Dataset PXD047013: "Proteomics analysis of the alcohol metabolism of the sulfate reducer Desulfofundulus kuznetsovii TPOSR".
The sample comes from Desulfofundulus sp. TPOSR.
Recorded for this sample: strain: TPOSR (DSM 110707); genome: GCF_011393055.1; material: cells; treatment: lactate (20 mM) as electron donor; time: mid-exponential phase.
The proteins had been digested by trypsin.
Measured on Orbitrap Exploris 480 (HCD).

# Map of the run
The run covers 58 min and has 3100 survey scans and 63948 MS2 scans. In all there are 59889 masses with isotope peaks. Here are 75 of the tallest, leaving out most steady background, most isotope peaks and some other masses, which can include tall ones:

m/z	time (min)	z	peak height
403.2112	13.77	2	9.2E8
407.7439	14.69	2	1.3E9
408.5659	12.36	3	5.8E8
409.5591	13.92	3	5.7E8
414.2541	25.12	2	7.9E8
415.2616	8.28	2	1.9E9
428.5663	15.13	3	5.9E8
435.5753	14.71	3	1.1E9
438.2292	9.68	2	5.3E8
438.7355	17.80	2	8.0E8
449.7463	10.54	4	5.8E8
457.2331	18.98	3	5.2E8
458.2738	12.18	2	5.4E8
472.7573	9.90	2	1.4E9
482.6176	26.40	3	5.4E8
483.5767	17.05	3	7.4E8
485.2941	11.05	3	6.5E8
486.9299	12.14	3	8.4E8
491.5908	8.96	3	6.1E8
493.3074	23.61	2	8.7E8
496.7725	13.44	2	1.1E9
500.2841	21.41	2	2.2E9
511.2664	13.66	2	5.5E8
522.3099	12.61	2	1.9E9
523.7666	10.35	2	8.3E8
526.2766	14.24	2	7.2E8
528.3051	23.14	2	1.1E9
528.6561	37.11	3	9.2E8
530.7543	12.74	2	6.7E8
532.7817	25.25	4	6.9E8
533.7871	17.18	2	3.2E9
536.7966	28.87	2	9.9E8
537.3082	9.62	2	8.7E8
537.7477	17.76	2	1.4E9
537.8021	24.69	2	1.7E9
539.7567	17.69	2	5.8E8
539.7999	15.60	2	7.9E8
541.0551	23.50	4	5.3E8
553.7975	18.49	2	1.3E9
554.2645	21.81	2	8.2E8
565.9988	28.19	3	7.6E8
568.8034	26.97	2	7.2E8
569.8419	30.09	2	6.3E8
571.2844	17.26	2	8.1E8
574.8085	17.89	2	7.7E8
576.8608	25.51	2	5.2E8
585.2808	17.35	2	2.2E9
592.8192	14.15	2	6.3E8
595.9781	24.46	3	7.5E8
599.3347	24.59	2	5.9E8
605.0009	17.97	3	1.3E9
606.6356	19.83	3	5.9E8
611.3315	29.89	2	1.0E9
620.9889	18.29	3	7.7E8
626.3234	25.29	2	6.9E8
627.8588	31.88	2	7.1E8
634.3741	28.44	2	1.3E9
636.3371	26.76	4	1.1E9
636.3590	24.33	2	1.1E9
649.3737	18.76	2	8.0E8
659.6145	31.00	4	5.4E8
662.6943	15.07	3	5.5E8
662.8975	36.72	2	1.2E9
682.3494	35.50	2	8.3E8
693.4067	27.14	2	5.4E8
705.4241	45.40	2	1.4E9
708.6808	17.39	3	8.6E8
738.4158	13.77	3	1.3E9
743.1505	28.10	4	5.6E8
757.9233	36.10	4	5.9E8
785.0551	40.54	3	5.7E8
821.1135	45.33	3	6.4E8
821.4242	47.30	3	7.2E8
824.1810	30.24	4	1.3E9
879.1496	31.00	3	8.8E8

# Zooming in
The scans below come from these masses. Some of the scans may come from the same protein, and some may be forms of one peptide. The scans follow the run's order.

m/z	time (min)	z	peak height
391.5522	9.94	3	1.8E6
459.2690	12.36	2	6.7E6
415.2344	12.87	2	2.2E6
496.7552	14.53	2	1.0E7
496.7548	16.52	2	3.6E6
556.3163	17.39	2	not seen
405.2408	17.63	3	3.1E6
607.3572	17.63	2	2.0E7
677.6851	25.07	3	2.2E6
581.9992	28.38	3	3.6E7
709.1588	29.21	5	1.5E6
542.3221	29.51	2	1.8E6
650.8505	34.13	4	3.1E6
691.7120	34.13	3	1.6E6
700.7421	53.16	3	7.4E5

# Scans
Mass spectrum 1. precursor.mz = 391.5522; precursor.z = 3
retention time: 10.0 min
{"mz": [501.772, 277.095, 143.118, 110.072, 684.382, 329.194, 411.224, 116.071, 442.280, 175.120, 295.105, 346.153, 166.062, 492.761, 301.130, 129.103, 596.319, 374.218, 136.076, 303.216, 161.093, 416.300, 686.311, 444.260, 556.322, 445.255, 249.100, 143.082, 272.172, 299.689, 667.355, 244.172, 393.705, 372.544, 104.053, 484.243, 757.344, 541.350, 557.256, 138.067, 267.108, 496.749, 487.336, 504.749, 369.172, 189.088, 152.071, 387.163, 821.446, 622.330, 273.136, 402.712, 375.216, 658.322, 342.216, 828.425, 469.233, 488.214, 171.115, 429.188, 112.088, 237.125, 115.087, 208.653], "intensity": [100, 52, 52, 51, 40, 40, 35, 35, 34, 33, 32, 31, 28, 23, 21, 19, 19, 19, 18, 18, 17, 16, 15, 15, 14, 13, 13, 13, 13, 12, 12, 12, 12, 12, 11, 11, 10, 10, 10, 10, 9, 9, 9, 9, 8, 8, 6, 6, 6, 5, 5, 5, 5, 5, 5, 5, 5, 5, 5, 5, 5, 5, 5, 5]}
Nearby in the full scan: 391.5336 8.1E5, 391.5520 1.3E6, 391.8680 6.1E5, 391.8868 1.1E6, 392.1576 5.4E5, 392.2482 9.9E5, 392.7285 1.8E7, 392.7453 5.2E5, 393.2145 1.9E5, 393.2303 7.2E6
Putative IDs:
  GLDRDEALKR (0.99)
Annotation: immonium R-NH3 (112.088); a2 (143.118); b2 (171.115); y1 (175.120); y3^2 (208.653); y4^2 (244.172); y5-H2O^2 (299.689); y2 (303.216); y9^3 (372.544); internal-DRD (387.163); y3 (416.300); y7^2 (444.260); y4 (487.336); y8-H2O^2 (492.761); y8^2 (501.772); a6 (658.322); b6 (686.311); b7 (757.344)
Probable second peptide in the scan: STYHQNLGPR, charge 3, m/z 391.53; its peaks: b2 (189.088); y2 (272.172); y3 (329.194); y4 (442.280); y5 (556.322); y6 (684.382); y7 (821.446)

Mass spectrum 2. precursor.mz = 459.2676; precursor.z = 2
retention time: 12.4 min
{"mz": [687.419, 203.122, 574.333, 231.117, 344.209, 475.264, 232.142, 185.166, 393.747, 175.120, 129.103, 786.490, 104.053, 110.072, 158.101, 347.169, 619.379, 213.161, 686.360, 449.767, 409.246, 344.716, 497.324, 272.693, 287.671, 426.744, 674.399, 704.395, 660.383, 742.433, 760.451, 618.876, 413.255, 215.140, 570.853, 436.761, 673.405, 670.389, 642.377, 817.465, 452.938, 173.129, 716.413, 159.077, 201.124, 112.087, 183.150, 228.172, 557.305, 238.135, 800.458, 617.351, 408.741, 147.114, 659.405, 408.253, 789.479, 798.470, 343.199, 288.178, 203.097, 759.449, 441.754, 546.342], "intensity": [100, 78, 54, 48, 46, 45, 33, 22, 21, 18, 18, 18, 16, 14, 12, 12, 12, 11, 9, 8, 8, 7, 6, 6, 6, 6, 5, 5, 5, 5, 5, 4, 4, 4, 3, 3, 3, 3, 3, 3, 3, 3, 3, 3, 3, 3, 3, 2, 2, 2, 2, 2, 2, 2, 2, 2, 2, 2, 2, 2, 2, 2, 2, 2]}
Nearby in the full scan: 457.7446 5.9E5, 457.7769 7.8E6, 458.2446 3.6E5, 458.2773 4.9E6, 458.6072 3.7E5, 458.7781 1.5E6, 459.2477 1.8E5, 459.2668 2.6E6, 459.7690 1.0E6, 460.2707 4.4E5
Putative IDs:
  MVLVKDGR (0.99)
Annotation: immonium M (104.053); immonium R-NH3 (112.087); y1 (175.120); internal-VL-CO (185.166); a2 (203.122); internal-VL (213.161); internal-VK (228.172); b2 (231.117); y2 (232.142); y4^2 (238.135); y5^2 (287.671); internal-VKD (343.199); y6^2 (344.209); y3 (347.169); y7^2 (393.747); y4 (475.264); y5-NH3 (557.305); y5 (574.333); y6-NH3 (670.389); y6 (687.419); y7 (786.490)

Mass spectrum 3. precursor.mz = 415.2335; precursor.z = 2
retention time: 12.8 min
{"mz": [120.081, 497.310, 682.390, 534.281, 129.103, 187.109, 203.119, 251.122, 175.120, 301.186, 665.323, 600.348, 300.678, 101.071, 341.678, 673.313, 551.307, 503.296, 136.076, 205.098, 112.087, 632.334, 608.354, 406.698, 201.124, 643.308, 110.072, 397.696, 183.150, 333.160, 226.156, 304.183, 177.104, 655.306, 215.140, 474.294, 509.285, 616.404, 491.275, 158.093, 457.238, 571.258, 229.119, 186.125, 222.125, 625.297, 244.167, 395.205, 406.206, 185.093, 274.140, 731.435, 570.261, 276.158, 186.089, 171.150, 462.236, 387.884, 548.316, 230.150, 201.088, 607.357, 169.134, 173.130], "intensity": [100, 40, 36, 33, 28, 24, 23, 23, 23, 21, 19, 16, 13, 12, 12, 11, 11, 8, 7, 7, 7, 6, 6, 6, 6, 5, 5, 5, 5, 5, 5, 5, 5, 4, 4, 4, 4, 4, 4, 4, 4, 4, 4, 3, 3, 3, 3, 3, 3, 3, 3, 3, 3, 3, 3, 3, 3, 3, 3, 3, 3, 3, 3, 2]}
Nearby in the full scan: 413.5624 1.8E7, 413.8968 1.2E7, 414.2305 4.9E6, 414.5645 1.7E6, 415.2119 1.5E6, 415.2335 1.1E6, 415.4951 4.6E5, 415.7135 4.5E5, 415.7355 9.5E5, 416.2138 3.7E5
Putative IDs:
  FGQPVGPK (0.95)
Annotation: immonium Q (101.071); immonium F (120.081); y1-H2O (129.103); a2 (177.104); b2 (205.098); y2-H2O (226.156); y2 (244.167); y3 (301.186); b3 (333.160); y5 (497.310); y7 (682.390)

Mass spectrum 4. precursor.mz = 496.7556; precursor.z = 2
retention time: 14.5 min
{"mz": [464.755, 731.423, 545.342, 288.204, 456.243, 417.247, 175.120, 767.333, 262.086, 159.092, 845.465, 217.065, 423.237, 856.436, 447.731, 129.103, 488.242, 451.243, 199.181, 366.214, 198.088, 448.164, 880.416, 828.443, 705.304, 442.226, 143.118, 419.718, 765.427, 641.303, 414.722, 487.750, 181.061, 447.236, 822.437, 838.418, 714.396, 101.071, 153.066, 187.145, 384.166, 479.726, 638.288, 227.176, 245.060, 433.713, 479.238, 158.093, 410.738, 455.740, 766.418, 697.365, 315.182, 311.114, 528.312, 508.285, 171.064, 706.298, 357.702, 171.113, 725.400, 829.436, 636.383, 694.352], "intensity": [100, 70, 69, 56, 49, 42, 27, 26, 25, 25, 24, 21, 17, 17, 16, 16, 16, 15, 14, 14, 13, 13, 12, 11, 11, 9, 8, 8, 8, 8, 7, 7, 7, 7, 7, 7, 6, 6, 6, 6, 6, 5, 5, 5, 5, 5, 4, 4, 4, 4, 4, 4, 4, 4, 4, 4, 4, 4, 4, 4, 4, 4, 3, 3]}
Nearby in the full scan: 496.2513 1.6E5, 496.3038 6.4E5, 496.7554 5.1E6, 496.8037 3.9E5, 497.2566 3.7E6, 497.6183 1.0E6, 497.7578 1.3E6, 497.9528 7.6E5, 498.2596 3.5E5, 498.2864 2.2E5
Putative IDs:
  M[Oxidation]NWKELR (0.99)
Annotation: y1-NH3 (158.093); immonium W (159.092); y1 (175.120); b2-CH4SO (198.088); b2-NH3 (245.060); b2 (262.086); y2 (288.204); internal-WK (315.182); y5-NH3^2 (357.702); y5^2 (366.214); b3-CH4SO (384.166); y6-NH3^2 (414.722); y3 (417.247); y6^2 (423.237); b3 (448.164); precursor-CH4SO^2 (464.755); precursor-H2O^2 (487.750); precursor-NH3^2 (488.242); y4-NH3 (528.312); y4 (545.342); b5-CH4SO (641.303); b5 (705.304); y5-NH3 (714.396); y5 (731.423); y6-NH3 (828.443); y6 (845.465)

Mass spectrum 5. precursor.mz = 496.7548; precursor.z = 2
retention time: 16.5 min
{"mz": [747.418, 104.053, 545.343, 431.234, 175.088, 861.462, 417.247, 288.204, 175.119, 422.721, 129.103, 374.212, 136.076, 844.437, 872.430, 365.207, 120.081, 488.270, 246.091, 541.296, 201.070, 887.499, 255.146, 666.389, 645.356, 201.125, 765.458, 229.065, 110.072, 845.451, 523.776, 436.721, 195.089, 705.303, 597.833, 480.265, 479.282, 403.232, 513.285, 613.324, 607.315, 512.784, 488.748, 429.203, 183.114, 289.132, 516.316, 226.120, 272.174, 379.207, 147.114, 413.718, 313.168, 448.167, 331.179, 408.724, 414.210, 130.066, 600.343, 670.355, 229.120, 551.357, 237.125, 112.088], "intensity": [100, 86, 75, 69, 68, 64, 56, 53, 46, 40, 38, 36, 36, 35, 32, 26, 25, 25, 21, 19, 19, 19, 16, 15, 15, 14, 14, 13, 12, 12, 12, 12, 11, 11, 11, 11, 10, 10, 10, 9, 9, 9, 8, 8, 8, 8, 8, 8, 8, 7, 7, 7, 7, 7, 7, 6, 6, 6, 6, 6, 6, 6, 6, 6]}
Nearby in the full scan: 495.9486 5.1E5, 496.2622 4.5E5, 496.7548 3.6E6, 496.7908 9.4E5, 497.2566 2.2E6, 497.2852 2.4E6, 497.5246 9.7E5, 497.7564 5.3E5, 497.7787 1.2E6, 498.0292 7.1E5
Same precursor as scan 4, but 2 min later. A modification may sit on another residue here, which would move the fragments between the two sites. Shared peaks include scan 4's b3, b5, y1, y2, y3 and y4.
Putative IDs:
  MNW[Oxidation]KELR (0.90)
Annotation: immonium M (104.053); immonium R-NH3 (112.088); y1 (175.119); b2-NH3 (229.065); b2 (246.091); y2 (288.204); internal-W[Oxidation]K (331.179); y5-H2O^2 (365.207); y5^2 (374.212); y3 (417.247); y6-NH3^2 (422.721); y6^2 (431.234); b3 (448.167); y4 (545.343); b5 (705.303); y5 (747.418); y6-NH3 (844.437); y6 (861.462)

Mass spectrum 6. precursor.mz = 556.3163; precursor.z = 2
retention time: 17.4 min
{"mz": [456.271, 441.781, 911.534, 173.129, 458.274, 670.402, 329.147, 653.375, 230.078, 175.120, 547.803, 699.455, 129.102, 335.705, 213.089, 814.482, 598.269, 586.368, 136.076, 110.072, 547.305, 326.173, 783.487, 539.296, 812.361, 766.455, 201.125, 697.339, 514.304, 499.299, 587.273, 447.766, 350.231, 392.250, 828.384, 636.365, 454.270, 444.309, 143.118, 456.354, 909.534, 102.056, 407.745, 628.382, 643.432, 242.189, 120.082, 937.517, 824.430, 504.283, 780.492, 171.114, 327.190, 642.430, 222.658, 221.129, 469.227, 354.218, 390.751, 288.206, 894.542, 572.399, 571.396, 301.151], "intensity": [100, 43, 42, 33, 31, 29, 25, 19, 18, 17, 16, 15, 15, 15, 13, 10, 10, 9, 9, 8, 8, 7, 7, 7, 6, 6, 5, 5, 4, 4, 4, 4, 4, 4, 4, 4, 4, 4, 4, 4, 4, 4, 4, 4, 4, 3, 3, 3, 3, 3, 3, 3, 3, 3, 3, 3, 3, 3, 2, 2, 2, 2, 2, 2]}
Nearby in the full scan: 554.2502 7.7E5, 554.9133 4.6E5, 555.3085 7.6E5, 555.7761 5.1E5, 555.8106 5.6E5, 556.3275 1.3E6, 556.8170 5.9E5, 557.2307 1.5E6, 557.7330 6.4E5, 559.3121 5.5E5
Putative IDs:
  NDVIPERLR (0.99)
Annotation: immonium E (102.056); y1 (175.120); b2 (230.078); y2 (288.206); a3 (301.151); y5-NH3^2 (327.190); b3 (329.147); y5^2 (335.705); y6^2 (392.250); y7^2 (441.781); y3 (444.309); y8^2 (499.299); precursor-NH3^2 (547.803); y5-NH3 (653.375); y5 (670.402); y6-NH3 (766.455); y6 (783.487); b7 (824.430); b8 (937.517)
Probable second peptide in the scan: SIPDLKPVSR, charge 2, m/z 556.33; its peaks: b2 (201.125); y4 (458.274); y5 (586.368); y6 (699.455); y7 (814.482); y8 (911.534)

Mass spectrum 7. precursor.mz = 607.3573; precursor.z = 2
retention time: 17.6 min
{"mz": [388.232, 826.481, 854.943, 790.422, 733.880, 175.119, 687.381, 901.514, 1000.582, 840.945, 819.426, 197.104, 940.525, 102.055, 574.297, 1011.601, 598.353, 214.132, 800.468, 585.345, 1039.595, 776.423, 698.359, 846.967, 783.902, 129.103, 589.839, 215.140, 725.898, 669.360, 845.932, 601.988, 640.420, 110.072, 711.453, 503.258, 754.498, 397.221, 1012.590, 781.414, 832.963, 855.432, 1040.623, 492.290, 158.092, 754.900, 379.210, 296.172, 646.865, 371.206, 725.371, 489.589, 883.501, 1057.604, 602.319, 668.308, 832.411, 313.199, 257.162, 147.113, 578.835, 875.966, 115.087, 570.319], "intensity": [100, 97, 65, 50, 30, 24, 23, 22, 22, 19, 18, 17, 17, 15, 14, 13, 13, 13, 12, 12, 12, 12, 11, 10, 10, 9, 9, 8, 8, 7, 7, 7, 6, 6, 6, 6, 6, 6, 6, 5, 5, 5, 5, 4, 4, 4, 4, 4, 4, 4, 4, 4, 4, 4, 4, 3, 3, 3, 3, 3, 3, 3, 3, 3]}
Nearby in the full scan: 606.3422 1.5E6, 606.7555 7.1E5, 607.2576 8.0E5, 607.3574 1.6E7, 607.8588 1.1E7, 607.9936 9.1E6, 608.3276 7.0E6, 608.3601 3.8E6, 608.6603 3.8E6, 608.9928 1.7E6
Putative IDs:
  GRVTILADGGVR (0.99)
Annotation: y1-NH3 (158.092); y1 (175.119); b2-NH3 (197.104); b2 (214.132); internal-TI (215.140); y2-NH3 (257.162); b3-NH3 (296.172); b3 (313.199); y4-NH3 (371.206); y4 (388.232); b4-NH3 (397.221); y5 (503.258); y6 (574.297); precursor-H2O^2 (598.353); b6 (640.420); y7 (687.381); b7 (711.453); y8 (800.468); b8 (826.481); b9 (883.501); y9 (901.514); b10 (940.525); y10 (1000.582); a11 (1011.601); b11 (1039.595)

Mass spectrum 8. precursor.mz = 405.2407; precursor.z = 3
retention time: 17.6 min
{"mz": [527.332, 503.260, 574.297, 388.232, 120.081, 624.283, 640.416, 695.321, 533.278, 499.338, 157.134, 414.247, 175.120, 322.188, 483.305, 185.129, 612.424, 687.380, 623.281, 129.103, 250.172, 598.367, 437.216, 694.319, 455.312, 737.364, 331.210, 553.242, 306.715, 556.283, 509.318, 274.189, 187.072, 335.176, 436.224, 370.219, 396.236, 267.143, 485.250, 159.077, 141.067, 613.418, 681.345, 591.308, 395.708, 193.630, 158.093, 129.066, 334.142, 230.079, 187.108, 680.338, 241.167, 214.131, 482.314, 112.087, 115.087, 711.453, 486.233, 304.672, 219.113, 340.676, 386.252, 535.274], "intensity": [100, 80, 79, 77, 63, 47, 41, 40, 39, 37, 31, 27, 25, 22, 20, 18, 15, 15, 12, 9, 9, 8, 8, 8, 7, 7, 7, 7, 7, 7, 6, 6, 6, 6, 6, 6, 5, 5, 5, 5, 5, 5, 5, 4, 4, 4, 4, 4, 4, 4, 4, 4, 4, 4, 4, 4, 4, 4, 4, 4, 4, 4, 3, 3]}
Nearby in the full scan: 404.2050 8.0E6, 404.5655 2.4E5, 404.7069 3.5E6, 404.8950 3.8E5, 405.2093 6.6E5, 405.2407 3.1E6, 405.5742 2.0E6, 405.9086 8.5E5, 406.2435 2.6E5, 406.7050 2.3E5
Same neutral mass as scan 7, in a different charge state and at about the same time. Shared peaks include scan 7's b2, b6, b7, y1, y4, y5, y6 and y7.
Putative IDs:
  GRVTILADGGVR (0.99)
Annotation: immonium R-NH3 (112.087); internal-LA-CO (157.134); y1-NH3 (158.093); internal-AD-CO (159.077); y1 (175.120); internal-LA (185.129); internal-AD (187.072); b2 (214.131); internal-DGG (230.079); y2 (274.189); y3 (331.210); y4-H2O (370.219); a4 (386.252); y4 (388.232); b4-H2O (396.236); b4 (414.247); y5-H2O (485.250); y5-NH3 (486.233); a5 (499.338); y5 (503.260); b5-H2O (509.318); b5 (527.332); y6-H2O (556.283); y6 (574.297); a6 (612.424); b6 (640.416); y7 (687.380); b7 (711.453)

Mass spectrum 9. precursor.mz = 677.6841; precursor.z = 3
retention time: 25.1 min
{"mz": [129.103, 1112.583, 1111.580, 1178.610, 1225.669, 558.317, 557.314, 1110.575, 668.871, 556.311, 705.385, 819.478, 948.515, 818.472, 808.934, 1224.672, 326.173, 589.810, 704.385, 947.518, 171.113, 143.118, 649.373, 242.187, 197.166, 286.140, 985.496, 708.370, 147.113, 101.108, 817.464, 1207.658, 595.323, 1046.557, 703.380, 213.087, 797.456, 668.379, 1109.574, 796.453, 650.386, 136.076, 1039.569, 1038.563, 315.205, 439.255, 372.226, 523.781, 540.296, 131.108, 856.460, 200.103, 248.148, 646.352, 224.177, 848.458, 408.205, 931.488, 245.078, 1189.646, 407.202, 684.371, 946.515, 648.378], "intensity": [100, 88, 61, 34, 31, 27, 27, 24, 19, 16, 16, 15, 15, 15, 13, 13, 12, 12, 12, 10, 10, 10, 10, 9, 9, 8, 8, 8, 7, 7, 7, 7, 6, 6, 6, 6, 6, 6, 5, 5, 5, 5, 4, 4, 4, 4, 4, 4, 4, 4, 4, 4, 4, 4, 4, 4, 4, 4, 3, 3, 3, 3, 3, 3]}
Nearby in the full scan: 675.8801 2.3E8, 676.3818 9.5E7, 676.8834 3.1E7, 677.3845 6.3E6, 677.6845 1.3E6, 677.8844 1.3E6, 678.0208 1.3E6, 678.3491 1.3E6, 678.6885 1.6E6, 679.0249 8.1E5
Putative IDs:
  VAN[Deamidated]EPDLLPEASYKEQVK (0.85)
Annotation: immonium K (101.108); y1-H2O (129.103); immonium Y (136.076); a2 (143.118); y1 (147.113); b2 (171.113); b3 (286.140); y10^2 (589.810); y11^2 (646.352); y14^2 (808.934); y10 (1178.610)

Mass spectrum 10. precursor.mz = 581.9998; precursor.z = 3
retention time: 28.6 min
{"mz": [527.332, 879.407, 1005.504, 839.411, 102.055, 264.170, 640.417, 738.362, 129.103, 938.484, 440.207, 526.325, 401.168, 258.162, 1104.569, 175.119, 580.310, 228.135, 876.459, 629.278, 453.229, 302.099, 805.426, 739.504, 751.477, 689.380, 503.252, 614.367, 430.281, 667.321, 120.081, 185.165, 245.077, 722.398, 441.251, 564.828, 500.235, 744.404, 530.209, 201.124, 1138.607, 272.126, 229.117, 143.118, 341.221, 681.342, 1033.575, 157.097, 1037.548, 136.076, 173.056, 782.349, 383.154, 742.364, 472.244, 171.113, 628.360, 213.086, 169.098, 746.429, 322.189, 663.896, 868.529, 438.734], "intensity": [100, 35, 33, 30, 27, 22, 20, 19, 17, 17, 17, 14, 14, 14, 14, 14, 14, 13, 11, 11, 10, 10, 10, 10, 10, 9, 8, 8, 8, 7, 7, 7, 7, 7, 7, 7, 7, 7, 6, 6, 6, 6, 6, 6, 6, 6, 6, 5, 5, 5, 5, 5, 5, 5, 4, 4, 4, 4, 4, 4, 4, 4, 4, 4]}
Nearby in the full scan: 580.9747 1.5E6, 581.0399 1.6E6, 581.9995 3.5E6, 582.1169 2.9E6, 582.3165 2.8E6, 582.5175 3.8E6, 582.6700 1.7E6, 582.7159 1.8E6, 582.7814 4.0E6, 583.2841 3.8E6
Putative IDs:
  ILDHTPGAAEVLPAIAR (0.99)
Annotation: immonium E (102.055); y1 (175.119); y5^2 (264.170); internal-AAE (272.126); y4 (430.281); b9^2 (438.734); b10^2 (503.252); y5 (527.332); b5 (580.310); y6 (640.417); b8 (805.426); y8 (868.529); b9 (876.459); b10 (1005.504); b11 (1104.569)

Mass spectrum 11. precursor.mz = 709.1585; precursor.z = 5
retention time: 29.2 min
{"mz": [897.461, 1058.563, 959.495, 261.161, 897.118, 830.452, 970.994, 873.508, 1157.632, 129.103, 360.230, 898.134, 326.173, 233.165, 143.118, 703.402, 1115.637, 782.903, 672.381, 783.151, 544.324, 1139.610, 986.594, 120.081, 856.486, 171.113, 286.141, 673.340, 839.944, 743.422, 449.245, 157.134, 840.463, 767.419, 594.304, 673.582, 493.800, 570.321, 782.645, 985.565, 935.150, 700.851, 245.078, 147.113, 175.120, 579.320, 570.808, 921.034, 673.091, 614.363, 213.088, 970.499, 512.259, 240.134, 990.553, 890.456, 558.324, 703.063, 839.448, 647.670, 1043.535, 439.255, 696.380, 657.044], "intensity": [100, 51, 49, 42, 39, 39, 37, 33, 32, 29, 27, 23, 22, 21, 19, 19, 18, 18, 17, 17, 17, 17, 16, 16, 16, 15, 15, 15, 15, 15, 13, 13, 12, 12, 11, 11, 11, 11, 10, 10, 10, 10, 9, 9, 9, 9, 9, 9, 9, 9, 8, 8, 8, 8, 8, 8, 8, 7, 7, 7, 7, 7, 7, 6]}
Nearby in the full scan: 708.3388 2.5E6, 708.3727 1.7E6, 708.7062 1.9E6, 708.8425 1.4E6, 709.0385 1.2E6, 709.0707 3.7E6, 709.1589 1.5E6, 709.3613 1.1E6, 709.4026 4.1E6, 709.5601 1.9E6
Putative IDs:
  VAN[Deamidated]EPDLLPEASYKEQVKAQEDGYVAAIHAER (0.55)
Annotation: a2 (143.118); b2 (171.113); y1 (175.120); b3 (286.141); y4 (512.259); y6 (696.380); y7 (767.419); y24^3 (897.118)

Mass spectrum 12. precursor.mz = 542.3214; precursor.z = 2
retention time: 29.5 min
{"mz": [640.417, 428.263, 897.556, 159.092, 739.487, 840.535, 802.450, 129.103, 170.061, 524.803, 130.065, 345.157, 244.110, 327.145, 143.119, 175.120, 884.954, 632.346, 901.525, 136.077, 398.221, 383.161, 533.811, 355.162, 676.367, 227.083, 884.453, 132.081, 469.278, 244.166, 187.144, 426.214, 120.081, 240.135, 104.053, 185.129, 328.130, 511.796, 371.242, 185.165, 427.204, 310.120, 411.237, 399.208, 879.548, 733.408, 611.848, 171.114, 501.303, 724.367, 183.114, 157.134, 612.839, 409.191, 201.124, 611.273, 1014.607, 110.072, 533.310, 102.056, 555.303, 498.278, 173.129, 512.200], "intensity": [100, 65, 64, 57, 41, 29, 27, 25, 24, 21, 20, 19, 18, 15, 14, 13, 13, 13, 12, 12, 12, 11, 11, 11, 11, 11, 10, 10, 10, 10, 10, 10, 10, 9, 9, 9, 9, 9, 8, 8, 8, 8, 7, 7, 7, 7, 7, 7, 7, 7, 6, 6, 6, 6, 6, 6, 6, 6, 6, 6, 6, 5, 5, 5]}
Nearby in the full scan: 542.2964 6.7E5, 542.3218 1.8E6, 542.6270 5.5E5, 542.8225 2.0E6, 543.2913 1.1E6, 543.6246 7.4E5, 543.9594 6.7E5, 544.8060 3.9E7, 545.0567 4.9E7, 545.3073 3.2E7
Putative IDs:
  WGTVVLGPVR (0.99)
Annotation: internal-LG-CO (143.119); immonium W (159.092); internal-LG (171.114); internal-TV-CO (173.129); y1 (175.120); internal-TV-H2O (183.114); internal-TV (201.124); b2 (244.110); b3-H2O (327.145); b3 (345.157); y3 (371.242); y4-NH3 (411.237); b4-H2O (426.214); y4 (428.263); precursor-NH3^2 (533.811); y6 (640.417); y7 (739.487); y8 (840.535); y9-H2O (879.548); y9 (897.556)

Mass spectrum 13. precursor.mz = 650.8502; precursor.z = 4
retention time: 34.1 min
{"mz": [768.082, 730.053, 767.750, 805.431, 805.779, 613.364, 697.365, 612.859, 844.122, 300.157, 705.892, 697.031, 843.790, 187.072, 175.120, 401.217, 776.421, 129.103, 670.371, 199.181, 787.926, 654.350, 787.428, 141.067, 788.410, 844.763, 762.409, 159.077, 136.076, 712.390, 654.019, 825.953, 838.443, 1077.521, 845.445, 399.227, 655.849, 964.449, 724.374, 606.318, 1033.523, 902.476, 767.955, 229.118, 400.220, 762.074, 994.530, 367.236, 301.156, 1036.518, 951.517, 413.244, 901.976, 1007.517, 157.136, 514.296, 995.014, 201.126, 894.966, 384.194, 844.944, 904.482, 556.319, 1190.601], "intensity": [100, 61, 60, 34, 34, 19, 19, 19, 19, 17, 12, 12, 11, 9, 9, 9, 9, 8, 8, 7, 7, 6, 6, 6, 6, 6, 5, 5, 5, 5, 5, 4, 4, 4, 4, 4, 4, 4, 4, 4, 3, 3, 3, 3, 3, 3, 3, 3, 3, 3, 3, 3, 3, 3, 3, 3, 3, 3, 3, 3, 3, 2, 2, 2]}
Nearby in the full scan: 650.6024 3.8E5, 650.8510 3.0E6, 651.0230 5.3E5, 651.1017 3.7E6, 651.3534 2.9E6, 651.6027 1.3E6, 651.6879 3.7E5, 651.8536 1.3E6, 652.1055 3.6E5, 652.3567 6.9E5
Putative IDs:
  ADIIVERETYADLLRNDVIPER (0.99)
Annotation: immonium Y (136.076); a2 (159.077); y1 (175.120); b2 (187.072); internal-DI-CO (201.126); internal-DI (229.118); b3 (300.157); y3-NH3 (384.194); b7^2 (399.227); y3 (401.217); b4 (413.244); y4 (514.296); y9^2 (556.319); y10^2 (612.859); y5 (613.364); y16^3 (654.019); y16^3 13C (654.350); y11^2 (670.371); y17^3 (697.031); y17^3 13C (697.365); y12^2 (705.892); y18^3 (730.053); y19^3 (767.750); y19^3 13C (768.082); y13^2 (787.428); y13^2 13C (787.926); y20^3 (805.431); y21^3 (843.790); y21^3 13C (844.122); y15^2 (902.476); y17-NH3^2 (1036.518); b10 (1190.601)

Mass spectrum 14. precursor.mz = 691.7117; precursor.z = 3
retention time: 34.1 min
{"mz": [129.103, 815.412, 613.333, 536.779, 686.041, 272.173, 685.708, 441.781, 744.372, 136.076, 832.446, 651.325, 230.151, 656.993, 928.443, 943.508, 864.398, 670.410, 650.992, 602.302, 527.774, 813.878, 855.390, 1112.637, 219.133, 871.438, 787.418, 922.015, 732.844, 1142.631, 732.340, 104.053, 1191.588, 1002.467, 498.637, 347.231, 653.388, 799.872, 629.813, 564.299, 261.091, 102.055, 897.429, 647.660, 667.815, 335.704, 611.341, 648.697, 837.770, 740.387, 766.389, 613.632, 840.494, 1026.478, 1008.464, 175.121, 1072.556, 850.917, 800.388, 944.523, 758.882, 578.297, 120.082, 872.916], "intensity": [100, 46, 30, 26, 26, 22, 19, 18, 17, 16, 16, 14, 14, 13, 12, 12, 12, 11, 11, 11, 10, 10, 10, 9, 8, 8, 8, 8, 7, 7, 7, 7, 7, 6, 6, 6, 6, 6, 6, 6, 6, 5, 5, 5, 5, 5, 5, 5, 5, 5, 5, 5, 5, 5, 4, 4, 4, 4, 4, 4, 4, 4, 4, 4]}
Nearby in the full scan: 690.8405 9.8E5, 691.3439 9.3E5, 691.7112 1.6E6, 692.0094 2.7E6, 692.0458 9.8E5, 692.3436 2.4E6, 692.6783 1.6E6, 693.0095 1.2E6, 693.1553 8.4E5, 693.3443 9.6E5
Relative to scan 6, this peptide measures about 961.50 Da heavier. The peaks in common include scan 6's y1, y5, y5^2 and y7^2.
Putative IDs:
  ETYADLLRNDVIPERLR (0.90)
Annotation: a1 (102.055); immonium Y (136.076); y1 (175.121); y5^2 (335.704); y7^2 (441.781); y16^3 (648.697); y5 (670.410); precursor-H2O^3 (685.708); precursor-NH3^3 (686.041); b14^2 (815.412); y14^2 (840.494); y15^2 (922.015)

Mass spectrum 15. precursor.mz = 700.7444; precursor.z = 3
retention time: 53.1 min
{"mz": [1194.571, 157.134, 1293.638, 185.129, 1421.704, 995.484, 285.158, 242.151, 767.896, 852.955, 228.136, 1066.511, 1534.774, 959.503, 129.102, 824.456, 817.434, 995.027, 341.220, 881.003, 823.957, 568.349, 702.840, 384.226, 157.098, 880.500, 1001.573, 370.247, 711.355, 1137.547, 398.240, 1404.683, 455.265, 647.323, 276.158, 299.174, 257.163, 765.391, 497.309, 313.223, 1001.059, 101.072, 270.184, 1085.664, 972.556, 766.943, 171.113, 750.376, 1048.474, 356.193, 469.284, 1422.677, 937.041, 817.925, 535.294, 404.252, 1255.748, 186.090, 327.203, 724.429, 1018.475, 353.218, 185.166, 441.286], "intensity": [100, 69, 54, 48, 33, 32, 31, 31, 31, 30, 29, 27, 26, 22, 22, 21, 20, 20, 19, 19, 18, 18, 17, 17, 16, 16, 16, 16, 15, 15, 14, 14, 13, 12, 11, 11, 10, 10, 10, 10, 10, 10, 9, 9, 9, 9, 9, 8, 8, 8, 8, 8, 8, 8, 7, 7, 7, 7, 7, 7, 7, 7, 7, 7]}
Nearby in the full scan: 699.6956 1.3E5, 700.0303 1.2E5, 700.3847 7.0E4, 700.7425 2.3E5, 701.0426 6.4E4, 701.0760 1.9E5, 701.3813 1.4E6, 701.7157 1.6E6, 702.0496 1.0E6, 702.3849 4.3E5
Putative IDs:
  VGALLDEFGLIVKNIEIEK (0.90)
Annotation: a2 (129.102); b2 (157.098); b3 (228.136); y2 (276.158); a4 (313.223); b4 (341.220); y14^2 (823.957); y14^2 13C (824.456); y15^2 (880.500); y15^2 13C (881.003); y16^2 (937.041); y18^2 (1001.059); y9 (1085.664); y11 (1255.748)
Probable second peptide in the scan: LAGGVAVIQVGAATETEMKEK, charge 3, m/z 701.38; its peaks: b2 (185.129); b3 (242.151); b4 (299.174); b5 (398.240); y3 (404.252); y4 (535.294); b7 (568.349); y9 (1066.511); y10 (1137.547); y11 (1194.571); y12 (1293.638); y13 (1421.704)

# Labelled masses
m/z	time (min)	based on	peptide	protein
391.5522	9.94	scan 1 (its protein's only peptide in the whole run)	GLDRDEALKR	coaE (rests on one peptide)
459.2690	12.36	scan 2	MVLVKDGR	lysA
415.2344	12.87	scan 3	FGQPVGPK	L-lactate oxidase (A0A6N7IS66)
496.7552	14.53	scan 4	M[Oxidation]NWKELR	L-lactate oxidase (A0A6N7IS66)
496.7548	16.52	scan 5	MNW[Oxidation]KELR	L-lactate oxidase (A0A6N7IS66)
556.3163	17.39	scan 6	NDVIPERLR	lysA
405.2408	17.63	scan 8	GRVTILADGGVR	L-lactate oxidase (A0A6N7IS66)
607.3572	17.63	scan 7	GRVTILADGGVR	L-lactate oxidase (A0A6N7IS66)
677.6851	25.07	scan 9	VAN[Deamidated]EPDLLPEASYKEQVK	Pyrimidine-nucleoside phosphorylase (A0A1M6I886)
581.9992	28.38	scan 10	ILDHTPGAAEVLPAIAR	L-lactate oxidase (A0A6N7IS66)
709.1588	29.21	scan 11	VAN[Deamidated]EPDLLPEASYKEQVKAQEDGYVAAIHAER (uncertain)	Pyrimidine-nucleoside phosphorylase (A0A1M6I886), if the peptide is right
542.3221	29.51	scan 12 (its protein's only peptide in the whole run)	WGTVVLGPVR	Ribbon-helix-helix protein, copG family (A0A1M6GYP6) (rests on one peptide)
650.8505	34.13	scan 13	ADIIVERETYADLLRNDVIPER	lysA
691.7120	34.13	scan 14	ETYADLLRNDVIPERLR	lysA
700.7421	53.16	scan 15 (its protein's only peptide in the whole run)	VGALLDEFGLIVKNIEIEK	Putative Mg2+ transporter-C (MgtC) family protein (A0A1M6B487) (rests on one peptide)

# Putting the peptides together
- Scans 2, 6, 13 and 14: 4 peptides of Diaminopimelate decarboxylase (lysA, A0A1M6HEM3, Desulfofundulus thermosubterraneus). These scans cover residues 405-436 of its 447 residues.
- Scans 3, 4, 5, 7, 8 and 10: 4 peptides of L-lactate oxidase (GFC01_11715, A0A6N7IS66, Desulfofundulus thermobenzoicus). These scans cover residues 1-7, 186-193, 240-256 and 260-271 of its 343 residues.